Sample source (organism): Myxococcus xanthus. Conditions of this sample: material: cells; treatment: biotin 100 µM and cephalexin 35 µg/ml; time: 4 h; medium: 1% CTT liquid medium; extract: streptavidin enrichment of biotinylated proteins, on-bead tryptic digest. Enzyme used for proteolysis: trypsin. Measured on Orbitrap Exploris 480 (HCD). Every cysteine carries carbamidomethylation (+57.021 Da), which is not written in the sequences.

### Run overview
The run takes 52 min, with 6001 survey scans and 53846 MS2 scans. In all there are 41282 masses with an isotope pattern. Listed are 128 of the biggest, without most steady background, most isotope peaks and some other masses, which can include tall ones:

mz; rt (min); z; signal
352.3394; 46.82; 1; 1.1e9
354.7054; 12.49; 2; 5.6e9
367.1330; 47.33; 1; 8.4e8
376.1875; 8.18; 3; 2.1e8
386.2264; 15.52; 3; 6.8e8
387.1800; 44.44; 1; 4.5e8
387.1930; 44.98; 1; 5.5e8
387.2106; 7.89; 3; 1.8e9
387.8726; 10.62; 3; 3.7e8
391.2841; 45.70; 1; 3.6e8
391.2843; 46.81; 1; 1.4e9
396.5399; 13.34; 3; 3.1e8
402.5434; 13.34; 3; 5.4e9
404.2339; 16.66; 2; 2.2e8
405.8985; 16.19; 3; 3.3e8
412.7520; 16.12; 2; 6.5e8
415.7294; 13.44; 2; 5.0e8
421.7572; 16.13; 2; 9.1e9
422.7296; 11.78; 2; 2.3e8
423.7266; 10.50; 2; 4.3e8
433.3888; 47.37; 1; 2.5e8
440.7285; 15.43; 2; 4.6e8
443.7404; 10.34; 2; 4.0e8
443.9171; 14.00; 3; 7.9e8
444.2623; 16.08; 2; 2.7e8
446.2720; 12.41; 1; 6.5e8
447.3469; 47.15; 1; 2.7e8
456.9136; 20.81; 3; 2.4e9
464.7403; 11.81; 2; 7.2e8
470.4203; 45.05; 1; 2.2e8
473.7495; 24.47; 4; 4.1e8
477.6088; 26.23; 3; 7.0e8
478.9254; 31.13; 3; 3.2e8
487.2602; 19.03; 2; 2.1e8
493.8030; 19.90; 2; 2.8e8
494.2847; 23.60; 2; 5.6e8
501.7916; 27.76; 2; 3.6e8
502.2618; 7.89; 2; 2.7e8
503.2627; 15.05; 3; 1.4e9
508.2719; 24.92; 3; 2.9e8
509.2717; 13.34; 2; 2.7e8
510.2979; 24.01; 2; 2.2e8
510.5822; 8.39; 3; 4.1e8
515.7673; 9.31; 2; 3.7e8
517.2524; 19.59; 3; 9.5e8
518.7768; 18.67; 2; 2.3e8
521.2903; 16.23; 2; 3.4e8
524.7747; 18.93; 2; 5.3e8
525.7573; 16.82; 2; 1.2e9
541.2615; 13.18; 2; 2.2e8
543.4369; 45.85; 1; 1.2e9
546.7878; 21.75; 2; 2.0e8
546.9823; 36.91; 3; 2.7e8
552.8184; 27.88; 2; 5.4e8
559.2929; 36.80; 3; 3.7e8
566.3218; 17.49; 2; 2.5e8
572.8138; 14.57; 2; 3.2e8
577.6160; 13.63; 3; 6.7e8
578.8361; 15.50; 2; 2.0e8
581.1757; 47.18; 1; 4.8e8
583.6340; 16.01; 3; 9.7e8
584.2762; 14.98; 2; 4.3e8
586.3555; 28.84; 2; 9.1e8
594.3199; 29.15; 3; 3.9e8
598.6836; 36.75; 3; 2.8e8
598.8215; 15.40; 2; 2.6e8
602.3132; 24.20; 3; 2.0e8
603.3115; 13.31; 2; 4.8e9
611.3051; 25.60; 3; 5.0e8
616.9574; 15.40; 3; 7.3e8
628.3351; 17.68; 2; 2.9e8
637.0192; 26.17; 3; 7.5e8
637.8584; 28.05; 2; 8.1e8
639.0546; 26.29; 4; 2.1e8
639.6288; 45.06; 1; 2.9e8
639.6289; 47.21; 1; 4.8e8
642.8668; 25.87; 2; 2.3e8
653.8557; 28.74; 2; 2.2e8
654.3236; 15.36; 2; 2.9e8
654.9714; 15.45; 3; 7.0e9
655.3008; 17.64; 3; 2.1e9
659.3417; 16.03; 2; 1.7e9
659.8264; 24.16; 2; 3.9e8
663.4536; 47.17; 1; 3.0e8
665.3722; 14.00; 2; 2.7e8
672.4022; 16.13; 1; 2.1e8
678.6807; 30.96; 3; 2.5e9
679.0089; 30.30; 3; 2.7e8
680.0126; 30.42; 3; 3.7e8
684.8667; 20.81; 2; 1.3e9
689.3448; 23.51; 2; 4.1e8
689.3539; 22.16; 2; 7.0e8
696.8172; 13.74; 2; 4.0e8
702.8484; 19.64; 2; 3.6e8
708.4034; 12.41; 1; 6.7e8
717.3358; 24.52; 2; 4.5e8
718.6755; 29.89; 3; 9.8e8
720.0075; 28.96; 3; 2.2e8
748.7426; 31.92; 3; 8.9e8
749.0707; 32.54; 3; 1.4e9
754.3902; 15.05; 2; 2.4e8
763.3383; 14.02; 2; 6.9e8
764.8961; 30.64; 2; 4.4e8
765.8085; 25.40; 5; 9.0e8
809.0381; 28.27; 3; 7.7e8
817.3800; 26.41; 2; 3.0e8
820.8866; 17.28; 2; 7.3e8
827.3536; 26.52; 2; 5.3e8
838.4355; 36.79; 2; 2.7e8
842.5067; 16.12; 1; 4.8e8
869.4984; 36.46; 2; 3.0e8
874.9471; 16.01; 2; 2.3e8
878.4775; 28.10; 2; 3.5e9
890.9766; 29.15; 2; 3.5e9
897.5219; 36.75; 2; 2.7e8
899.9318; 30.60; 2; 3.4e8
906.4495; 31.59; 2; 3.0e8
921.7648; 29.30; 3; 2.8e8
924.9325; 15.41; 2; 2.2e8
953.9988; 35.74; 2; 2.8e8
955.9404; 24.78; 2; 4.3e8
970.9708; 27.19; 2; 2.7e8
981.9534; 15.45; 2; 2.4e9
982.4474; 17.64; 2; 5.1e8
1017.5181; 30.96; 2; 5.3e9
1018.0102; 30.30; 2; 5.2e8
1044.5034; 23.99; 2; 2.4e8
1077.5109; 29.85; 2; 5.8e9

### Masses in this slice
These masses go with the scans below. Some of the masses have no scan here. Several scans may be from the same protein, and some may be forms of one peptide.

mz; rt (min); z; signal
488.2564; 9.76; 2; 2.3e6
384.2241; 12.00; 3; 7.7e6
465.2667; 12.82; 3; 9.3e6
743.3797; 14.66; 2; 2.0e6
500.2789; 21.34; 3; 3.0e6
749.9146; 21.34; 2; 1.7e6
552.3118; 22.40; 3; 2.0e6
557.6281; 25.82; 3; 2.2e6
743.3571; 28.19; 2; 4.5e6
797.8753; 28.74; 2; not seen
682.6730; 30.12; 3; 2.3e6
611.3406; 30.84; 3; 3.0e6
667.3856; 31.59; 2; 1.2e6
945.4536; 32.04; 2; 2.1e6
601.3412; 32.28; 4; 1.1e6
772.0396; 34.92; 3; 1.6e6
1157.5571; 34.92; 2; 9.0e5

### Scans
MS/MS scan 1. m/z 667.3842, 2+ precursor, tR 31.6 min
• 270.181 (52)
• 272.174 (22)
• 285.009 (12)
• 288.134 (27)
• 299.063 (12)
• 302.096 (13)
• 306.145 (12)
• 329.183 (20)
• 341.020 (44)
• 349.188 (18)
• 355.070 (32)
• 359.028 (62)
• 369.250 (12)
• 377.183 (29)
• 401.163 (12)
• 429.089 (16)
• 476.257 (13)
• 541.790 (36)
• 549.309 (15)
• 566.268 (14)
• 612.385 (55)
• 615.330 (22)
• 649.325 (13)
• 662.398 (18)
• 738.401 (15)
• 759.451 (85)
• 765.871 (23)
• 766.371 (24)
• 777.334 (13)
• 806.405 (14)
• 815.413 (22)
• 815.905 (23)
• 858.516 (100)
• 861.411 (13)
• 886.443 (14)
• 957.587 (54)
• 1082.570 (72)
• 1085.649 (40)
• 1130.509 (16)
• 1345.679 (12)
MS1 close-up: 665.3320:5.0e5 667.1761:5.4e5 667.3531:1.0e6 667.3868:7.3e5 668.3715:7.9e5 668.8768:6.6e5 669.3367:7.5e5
Ranking:
#1 FTGAVVFPIINR	almost certain, 99%
Peaks accounted for:
y7	858.516
y6	759.451
y5	612.385
y8	957.587
internal-AVV	270.181
y10	1085.649
b4	377.183
b3-H2O	288.134
internal-TGAV	329.183
a4	349.188
b5	476.257
b3	306.145

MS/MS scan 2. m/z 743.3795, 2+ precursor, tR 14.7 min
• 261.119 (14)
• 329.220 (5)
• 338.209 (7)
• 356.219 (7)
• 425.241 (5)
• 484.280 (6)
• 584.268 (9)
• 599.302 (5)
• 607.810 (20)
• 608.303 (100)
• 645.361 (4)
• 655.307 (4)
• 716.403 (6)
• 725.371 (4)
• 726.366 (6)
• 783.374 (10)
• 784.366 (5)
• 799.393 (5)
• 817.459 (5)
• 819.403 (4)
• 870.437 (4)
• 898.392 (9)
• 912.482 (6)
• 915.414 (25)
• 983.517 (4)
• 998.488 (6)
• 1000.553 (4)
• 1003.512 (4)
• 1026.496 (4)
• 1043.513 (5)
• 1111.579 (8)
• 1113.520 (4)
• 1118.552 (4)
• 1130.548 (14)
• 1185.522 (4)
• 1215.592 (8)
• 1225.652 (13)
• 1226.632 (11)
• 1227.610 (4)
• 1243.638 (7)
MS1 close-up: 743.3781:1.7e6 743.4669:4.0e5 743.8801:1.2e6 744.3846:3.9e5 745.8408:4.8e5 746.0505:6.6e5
Ranking:
#1 EILSKPGLSNDAQN	highly likely, 90%
Peaks accounted for:
y9	915.414
y11	1130.548
y2	261.119
b12	1225.652
y9-NH3	898.392
internal-PGLSND	584.268
y12	1243.638
b3	356.219
b3-H2O	338.209
y10	1043.513
internal-LSK	329.220
b4-H2O	425.241
y10-NH3	1026.496
y11-NH3	1113.520

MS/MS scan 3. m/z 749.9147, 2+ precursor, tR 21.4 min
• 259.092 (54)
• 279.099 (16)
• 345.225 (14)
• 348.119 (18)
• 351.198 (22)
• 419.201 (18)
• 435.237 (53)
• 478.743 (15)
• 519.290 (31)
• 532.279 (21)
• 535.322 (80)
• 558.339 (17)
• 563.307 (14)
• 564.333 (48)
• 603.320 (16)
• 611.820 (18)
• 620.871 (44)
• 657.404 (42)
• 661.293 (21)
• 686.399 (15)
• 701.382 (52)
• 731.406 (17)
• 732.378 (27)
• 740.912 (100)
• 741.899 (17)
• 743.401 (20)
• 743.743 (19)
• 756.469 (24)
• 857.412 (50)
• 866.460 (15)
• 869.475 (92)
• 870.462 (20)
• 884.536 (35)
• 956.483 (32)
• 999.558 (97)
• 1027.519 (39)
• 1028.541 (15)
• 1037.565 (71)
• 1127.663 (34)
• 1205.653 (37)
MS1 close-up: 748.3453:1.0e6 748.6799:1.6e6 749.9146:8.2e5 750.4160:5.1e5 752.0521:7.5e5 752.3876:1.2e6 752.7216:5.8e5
Ranking:
#1 EEIKDQVVNVIGR	almost certain, 99%
Peaks accounted for:
precursor-H2O++	740.912
y9	999.558
b2	259.092
y10++	564.333
y11++	620.871
y6	657.404
y8	884.536
y10	1127.663
y7	756.469
y5	558.339
y3	345.225

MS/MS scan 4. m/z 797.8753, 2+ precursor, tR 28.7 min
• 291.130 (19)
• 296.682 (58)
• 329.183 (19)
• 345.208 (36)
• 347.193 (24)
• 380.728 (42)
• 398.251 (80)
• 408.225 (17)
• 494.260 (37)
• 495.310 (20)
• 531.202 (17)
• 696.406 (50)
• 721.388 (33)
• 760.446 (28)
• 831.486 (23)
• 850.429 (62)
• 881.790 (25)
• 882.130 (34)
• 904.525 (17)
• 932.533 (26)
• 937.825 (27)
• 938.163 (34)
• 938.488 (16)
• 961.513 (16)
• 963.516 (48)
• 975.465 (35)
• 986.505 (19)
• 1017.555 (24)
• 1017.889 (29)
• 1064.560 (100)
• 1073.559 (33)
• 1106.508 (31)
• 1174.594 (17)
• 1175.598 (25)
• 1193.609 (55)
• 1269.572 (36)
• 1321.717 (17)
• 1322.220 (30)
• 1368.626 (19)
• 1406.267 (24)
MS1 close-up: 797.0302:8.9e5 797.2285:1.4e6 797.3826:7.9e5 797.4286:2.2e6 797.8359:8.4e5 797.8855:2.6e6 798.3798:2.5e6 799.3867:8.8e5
Ranking:
#1 ASDQETLENLFEAK	highly likely, 90%
Peaks accounted for:
y9	1064.560
y7	850.429
y10	1193.609
y8	963.516
y4	494.260
y6	721.388
y10-H2O	1175.598
y3	347.193
y3-H2O	329.183
b5	531.202

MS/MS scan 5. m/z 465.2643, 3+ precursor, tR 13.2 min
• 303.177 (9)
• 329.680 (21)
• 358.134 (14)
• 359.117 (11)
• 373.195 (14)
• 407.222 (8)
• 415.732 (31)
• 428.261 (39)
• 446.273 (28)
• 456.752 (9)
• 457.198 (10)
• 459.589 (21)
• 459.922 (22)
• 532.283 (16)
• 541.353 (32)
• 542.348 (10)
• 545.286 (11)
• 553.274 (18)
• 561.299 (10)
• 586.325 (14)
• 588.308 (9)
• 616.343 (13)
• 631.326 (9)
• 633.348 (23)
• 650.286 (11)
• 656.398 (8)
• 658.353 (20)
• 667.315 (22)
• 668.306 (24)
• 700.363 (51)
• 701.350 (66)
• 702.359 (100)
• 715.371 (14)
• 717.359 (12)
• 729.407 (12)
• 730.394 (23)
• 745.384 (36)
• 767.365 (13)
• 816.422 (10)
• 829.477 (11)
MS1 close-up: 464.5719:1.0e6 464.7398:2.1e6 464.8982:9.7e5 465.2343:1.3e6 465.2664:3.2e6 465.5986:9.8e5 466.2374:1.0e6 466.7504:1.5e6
Ranking:
#1 KDIAHAQAEVLAK	highly likely, 90%
Peaks accounted for:
y12++	633.348
precursor-NH3+++ iso1	459.922
precursor-NH3+++	459.589
b10++	532.283
y8	829.477

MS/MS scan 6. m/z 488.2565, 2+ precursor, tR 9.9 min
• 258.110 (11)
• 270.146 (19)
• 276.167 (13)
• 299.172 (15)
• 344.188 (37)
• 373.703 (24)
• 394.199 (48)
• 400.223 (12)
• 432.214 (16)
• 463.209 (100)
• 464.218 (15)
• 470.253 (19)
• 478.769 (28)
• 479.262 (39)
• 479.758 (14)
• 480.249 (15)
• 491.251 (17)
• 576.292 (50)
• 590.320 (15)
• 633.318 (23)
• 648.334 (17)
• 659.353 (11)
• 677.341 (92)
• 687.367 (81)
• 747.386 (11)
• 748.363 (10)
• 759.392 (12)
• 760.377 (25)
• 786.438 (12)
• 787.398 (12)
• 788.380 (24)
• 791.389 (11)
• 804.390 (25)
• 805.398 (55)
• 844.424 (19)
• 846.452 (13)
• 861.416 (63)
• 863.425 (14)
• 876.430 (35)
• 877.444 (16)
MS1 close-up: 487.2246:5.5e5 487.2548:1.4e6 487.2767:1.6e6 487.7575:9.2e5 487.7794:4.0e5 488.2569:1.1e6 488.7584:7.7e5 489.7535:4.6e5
Ranking:
#1 VAQTIGCAR	almost certain, 99%
Peaks accounted for:
y4	463.209
y6	677.341
y7	805.398
y5	576.292
y7-H2O++	394.199
y8	876.430
y7-NH3	788.380
b3	299.172
b4	400.223
y7-H2O	787.398

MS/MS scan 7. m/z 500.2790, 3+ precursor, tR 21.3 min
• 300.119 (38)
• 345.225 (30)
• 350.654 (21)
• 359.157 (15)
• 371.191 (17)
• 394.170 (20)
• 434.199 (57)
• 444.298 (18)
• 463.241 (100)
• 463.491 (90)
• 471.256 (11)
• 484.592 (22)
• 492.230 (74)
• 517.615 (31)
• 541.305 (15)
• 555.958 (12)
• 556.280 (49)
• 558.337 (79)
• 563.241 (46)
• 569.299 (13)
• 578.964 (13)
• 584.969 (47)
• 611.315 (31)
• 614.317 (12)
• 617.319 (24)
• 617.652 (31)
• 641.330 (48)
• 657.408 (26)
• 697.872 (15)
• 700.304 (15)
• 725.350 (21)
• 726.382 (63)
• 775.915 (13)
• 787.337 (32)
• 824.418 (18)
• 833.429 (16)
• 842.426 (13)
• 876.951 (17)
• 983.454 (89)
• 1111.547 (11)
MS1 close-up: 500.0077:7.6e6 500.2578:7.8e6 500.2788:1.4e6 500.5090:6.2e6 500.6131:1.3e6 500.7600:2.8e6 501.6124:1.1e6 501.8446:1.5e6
The same neutral mass as scan 3, in a different charge state and at about the same time. Recurring here: scan 3's y3, y5 and y6.
Ranking:
#1 EEIKDQVVNVIGR	highly likely, 90%
Peaks accounted for:
y5	558.337
y3	345.225
y6	657.408
b6-H2O	725.350
b7-H2O	824.418
y4	444.298
y5-NH3	541.305
b10-NH3++	569.299
b7	842.426
b8++	471.256
Likely interfering peptide: FPSDVGLGIKPVSHEGSDR, charge 4, m/z 500.01; its peaks: y4 434.199, y5 563.241, y6 700.304, y7 787.337, y9 983.454, y10 1111.547

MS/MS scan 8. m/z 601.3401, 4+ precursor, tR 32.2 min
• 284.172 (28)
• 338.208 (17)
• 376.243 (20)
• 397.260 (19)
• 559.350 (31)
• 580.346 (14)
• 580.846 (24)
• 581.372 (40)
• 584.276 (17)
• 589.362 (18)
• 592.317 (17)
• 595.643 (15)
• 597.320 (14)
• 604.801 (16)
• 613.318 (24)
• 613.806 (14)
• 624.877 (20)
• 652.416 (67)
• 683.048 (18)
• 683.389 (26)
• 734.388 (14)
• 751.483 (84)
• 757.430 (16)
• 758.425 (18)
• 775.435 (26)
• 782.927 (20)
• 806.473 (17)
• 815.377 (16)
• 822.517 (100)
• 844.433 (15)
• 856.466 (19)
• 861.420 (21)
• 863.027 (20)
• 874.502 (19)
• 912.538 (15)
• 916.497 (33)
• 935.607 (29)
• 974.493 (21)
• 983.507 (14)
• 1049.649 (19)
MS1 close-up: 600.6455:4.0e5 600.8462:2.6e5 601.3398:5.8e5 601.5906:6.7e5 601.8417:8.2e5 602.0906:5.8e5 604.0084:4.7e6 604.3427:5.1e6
Ranking:
#1 EILSKPGLSNDAQNLAVAALLHK	almost certain, 99%
Peaks accounted for:
y8	822.517
y7	751.483
y6	652.416
y5	581.372
y18++	916.497
y9	935.607
y2	284.172
y11-NH3++	580.846
b12++	613.318
y7++	376.243
y12++	624.877
y15++	782.927
y3	397.260
y10	1049.649
y20+++	683.048
y11++	589.362
y22+++	758.425
b3-H2O	338.208
b12-NH3++	604.801
b14++	734.388

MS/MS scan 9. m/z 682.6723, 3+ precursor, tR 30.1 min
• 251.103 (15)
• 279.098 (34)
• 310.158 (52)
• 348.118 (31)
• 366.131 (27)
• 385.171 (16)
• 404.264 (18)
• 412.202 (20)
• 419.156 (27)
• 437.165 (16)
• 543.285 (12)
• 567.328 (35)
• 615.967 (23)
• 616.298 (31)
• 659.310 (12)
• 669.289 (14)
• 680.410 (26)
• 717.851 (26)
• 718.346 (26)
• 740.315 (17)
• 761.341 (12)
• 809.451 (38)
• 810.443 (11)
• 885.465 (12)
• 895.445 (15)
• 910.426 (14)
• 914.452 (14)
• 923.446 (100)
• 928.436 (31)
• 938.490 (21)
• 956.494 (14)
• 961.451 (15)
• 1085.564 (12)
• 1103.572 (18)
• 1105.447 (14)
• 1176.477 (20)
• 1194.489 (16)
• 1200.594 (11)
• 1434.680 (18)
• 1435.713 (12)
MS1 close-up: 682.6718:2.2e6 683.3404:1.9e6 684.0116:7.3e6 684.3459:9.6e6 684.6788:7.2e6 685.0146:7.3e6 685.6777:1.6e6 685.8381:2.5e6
Ranking:
#1 TVGK[+226.0776]SFDFEELYTKR	highly likely, 85%
#2 none of these	less likely, 15%
Peaks accounted for:
y13++	923.446
y6	809.451
y4	567.328
y13+++ iso1	616.298
y11++ iso1	718.346
y5	680.410
y11++	717.851
y13+++	615.967
y7	938.490
y3	404.264
y11	1434.680
b7	961.451
y13-H2O++	914.452
y8++	543.285
y8	1085.564
y9	1200.594

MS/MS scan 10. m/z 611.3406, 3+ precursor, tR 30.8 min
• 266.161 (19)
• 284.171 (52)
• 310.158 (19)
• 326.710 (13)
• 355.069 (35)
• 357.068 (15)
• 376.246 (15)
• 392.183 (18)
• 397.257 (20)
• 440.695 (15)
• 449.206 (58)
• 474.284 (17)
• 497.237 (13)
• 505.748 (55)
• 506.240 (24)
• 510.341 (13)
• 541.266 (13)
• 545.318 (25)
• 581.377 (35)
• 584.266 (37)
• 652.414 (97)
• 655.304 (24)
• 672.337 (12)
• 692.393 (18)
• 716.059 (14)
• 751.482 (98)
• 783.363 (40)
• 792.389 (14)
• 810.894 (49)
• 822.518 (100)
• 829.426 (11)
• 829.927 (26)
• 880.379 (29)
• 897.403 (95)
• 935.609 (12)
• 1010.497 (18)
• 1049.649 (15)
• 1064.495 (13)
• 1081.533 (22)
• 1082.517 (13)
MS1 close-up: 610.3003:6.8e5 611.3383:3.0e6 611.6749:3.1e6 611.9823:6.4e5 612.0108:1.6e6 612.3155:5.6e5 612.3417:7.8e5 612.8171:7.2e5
Against scan 8, this peptide measures about 570.33 Da lighter. Recurring here: that scan's y3, y5, y6, y7, y7++, y8, y9 and y10.
Ranking:
#1 PGLSNDAQNLAVAALLHK	almost certain, 99%
Peaks accounted for:
y8	822.518
y7	751.482
y6	652.414
b9	897.403
y2	284.171
b8	783.363
b6	584.266
y5	581.377
b9-NH3	880.379
b7	655.304
b11	1081.533
y3	397.257
y2-H2O	266.161
b10	1010.497
y7++	376.246
y10	1049.649
b11-NH3	1064.495
y6++	326.710
y4	510.341
y9	935.609

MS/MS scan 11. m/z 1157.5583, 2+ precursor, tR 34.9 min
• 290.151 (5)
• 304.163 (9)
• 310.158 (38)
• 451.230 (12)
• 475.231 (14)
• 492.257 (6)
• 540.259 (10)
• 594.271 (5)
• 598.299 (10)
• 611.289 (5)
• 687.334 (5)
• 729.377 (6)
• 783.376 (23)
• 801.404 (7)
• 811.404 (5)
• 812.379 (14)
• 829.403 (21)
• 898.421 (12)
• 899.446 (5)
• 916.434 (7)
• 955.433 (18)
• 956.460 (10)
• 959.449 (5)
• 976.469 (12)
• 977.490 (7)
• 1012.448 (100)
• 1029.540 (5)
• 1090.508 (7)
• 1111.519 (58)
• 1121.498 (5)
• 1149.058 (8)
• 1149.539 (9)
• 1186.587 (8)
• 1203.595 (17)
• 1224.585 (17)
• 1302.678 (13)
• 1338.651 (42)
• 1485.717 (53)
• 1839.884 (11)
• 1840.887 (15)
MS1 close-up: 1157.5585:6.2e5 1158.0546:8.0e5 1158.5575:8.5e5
Ranking:
#1 AFANAK[+226.0776]FNIVGGDGQFFER	highly likely, 90%
Peaks accounted for:
y9	1012.448
y10	1111.519
y13	1485.717
y12	1338.651
y6	783.376
b6	829.403
y8	955.433
y11	1224.585
b9	1203.595
y14 iso1	1840.887
b5	475.231
b6-NH3	812.379
b10	1302.678
y7	898.421
b7	976.469
y3	451.230
y14	1839.884
y4	598.299
internal-NAK[+226.0776]	540.259
y2	304.163
precursor-NH3++	1149.058
b9-NH3	1186.587
b8	1090.508
a6	801.404
internal-K[+226.0776]FNI	729.377
b7-NH3	959.449
b3	290.151
b6-H2O	811.404

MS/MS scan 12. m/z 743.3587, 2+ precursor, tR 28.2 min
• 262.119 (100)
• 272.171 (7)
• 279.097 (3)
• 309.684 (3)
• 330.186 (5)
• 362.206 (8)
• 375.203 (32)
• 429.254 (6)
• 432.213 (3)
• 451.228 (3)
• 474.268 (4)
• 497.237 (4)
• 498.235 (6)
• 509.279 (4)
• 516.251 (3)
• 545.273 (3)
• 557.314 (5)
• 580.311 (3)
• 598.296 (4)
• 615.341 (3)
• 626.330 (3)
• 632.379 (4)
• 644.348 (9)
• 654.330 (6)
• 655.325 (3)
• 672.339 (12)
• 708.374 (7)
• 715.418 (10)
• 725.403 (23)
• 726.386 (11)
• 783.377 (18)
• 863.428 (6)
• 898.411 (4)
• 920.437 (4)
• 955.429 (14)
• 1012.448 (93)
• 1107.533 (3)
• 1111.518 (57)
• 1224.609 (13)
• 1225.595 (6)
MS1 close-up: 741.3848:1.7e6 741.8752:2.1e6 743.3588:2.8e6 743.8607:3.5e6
Against scan 11, this peptide measures about 828.40 Da lighter. The peaks in common include scan 11's y3, y4, y6, y7, y8, y9, y10 and y11. Shifted by that mass: scan 11's b9 to 375.203 (b3 here), b10 to 474.268 (b4 here).
Ranking:
#1 FNIVGGDGQFFER	almost certain, 99%
Peaks accounted for:
b2	262.119
y9	1012.448
y10	1111.518
b3	375.203
y6	783.377
y8	955.429
y11	1224.609
y4	598.296
y7	898.411
b4	474.268
y3	451.228

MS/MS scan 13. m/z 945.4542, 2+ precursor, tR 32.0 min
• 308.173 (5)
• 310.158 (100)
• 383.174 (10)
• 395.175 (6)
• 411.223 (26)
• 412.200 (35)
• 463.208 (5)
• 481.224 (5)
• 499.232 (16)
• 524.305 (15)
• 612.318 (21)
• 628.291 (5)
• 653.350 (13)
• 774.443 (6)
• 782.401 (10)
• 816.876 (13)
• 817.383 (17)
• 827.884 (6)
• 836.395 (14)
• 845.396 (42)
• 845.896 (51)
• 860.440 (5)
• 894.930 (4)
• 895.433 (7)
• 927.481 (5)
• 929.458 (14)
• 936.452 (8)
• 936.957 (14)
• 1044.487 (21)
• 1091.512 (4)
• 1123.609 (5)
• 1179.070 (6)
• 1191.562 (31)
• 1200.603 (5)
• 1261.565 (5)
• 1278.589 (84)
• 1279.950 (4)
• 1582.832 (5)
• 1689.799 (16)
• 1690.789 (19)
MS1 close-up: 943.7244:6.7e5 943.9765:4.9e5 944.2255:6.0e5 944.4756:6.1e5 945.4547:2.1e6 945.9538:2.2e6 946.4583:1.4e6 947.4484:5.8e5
Relative to scan 9, this peptide measures about 156.10 Da lighter. Shifted by that mass: scan 9's y4 to 411.223 (y3 here), y5 to 524.305 (y4 here), y6 to 653.350 (y5 here), y7 to 782.401 (y6 here), y8 to 929.458 (y7 here).
Ranking:
#1 TVGK[+226.0776]SFDFEELYTK	highly likely, 90%
Peaks accounted for:
y10	1278.589
y12++ iso1	845.896
y12++	845.396
internal-GK[+226.0776]	412.200
y9	1191.562
y3	411.223
y8	1044.487
b4	612.318
y12 iso1	1690.789
y11++ iso1	817.383
y12	1689.799
internal-GK[+226.0776]S	499.232
y4	524.305
y7	929.458
y12-H2O++	836.395
precursor-H2O++ iso1	936.957
y5	653.350
y11++	816.876
y6	782.401
precursor-H2O++	936.452
y13++ iso1	895.433
y10-NH3	1261.565
b7++	481.224
y13++	894.930

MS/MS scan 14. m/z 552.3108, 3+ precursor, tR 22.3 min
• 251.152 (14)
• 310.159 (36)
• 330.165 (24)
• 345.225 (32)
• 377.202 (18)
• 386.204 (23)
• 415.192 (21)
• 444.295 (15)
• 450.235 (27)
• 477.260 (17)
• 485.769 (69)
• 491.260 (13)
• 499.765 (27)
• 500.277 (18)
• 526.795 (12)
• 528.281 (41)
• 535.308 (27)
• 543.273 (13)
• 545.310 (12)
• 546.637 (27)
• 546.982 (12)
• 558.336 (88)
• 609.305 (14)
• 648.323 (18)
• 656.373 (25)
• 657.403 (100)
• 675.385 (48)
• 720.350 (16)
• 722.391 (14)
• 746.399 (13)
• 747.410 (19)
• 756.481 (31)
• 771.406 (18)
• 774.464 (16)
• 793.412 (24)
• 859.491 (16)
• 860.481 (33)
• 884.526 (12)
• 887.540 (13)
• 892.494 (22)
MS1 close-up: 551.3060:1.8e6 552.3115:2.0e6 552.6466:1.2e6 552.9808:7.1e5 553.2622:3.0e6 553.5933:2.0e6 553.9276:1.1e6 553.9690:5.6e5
Compared with scan 7, the neutral mass is about 156.10 Da heavier. Shared peaks include scan 7's y3, y4, y5 and y6.
Ranking:
#1 REEIKDQVVNVIGR	almost certain, 99%
Peaks accounted for:
y6	657.403
y5	558.336
b4	528.281
y3	345.225
y7	756.481
precursor-NH3+++	546.637
b7++	450.235
b8++	499.765
b5	656.373
b6++	386.204
b3	415.192
b6	771.406
y9++	500.277
b6-H2O++	377.202
y4	444.295
b8-NH3++	491.260
y8	884.526

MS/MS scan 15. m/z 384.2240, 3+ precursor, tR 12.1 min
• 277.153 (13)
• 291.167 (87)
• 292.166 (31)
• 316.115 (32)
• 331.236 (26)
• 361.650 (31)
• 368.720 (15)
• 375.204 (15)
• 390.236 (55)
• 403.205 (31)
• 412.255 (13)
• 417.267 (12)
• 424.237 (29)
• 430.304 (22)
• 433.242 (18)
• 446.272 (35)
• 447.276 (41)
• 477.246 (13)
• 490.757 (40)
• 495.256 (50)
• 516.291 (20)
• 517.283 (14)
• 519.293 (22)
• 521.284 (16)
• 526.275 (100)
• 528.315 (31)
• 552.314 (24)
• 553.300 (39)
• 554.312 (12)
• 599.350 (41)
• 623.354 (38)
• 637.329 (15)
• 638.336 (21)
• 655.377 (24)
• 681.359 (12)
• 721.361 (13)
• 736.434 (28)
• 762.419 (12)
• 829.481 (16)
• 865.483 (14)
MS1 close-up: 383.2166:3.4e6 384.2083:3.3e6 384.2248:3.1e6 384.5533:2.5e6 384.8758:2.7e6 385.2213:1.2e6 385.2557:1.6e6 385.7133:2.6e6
Ranking:
#1 IAHAQAEVLAK	more likely than not, 75%
#2 none of these	less likely, 25%
Peaks accounted for:
y3	331.236
y10++	519.293
y4	430.304
b5	521.284
y8	829.481
b7	721.361

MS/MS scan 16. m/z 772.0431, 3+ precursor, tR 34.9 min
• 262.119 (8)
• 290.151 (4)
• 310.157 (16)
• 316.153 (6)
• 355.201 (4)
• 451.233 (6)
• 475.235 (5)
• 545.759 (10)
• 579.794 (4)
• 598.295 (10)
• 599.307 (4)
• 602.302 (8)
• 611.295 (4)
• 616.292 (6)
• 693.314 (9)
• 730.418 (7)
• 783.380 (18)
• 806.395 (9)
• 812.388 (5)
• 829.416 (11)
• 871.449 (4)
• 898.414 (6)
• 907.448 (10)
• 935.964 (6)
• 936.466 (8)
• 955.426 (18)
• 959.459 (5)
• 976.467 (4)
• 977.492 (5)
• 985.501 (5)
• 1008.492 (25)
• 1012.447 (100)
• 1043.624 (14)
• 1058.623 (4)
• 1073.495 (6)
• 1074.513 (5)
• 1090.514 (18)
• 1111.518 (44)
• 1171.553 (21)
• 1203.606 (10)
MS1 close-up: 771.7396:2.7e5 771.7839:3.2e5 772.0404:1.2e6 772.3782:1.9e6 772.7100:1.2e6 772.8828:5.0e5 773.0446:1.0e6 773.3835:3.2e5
The same neutral mass as scan 11, at another charge and at about the same time. Shared peaks include that scan's b9, y3, y4, y6, y7, y8, y9 and y10.
Ranking:
#1 AFANAK[+226.0776]FNIVGGDGQFFER	highly likely, 90%
Peaks accounted for:
y9	1012.447
y10	1111.518
y8	955.426
y6	783.380
b8	1090.514
b6	829.416
b8++	545.759
y4	598.295
b9	1203.606
internal-FN	262.119
b9++	602.302
b8-NH3	1073.495
y7	898.414
y3	451.233
internal-K[+226.0776]FN	616.292
b6-NH3	812.388
b7-NH3	959.459
b5	475.235
b3	290.151
b7	976.467
internal-ANAK[+226.0776]	611.295

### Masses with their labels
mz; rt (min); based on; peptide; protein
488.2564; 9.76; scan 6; VAQTIGCAR; Inner membrane protein YqiK (A0AAE6G0B5)
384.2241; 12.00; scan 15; IAHAQAEVLAK (uncertain); Inner membrane protein YqiK (A0AAE6G0B5), if the peptide is right
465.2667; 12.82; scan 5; KDIAHAQAEVLAK; Inner membrane protein YqiK (A0AAE6G0B5)
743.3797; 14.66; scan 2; EILSKPGLSNDAQN; Inner membrane protein YqiK (A0AAE6G0B5)
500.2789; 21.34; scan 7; EEIKDQVVNVIGR; Inner membrane protein YqiK (A0AAE6G0B5)
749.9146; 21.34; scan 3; EEIKDQVVNVIGR; Inner membrane protein YqiK (A0AAE6G0B5)
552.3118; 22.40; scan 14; REEIKDQVVNVIGR; Inner membrane protein YqiK (A0AAE6G0B5)
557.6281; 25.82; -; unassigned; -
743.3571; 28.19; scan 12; FNIVGGDGQFFER; Inner membrane protein YqiK (A0AAE6G0B5)
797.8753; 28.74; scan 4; ASDQETLENLFEAK; Inner membrane protein YqiK (A0AAE6G0B5)
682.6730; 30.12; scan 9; TVGK[+226.0776]SFDFEELYTKR; Inner membrane protein YqiK (A0AAE6G0B5)
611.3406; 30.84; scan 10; PGLSNDAQNLAVAALLHK; Inner membrane protein YqiK (A0AAE6G0B5)
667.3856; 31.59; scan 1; FTGAVVFPIINR; Inner membrane protein YqiK (A0AAE6G0B5)
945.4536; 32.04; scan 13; TVGK[+226.0776]SFDFEELYTK; Inner membrane protein YqiK (A0AAE6G0B5)
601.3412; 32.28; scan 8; EILSKPGLSNDAQNLAVAALLHK; Inner membrane protein YqiK (A0AAE6G0B5)
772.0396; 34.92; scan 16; AFANAK[+226.0776]FNIVGGDGQFFER; Inner membrane protein YqiK (A0AAE6G0B5)
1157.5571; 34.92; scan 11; AFANAK[+226.0776]FNIVGGDGQFFER; Inner membrane protein YqiK (A0AAE6G0B5)

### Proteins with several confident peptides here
- Scans 1, 2, 3, 4, 5, 6, 7, 8, 9, 10, 11, 12, 13, 14 and 16: 13 peptides of Inner membrane protein YqiK (BHS09_17580, A0AAE6G0B5). These scans cover residues 52-63, 112-134, 141-168, 598-629 and 670-692 of its 722 residues. Scan 15 may belong here too.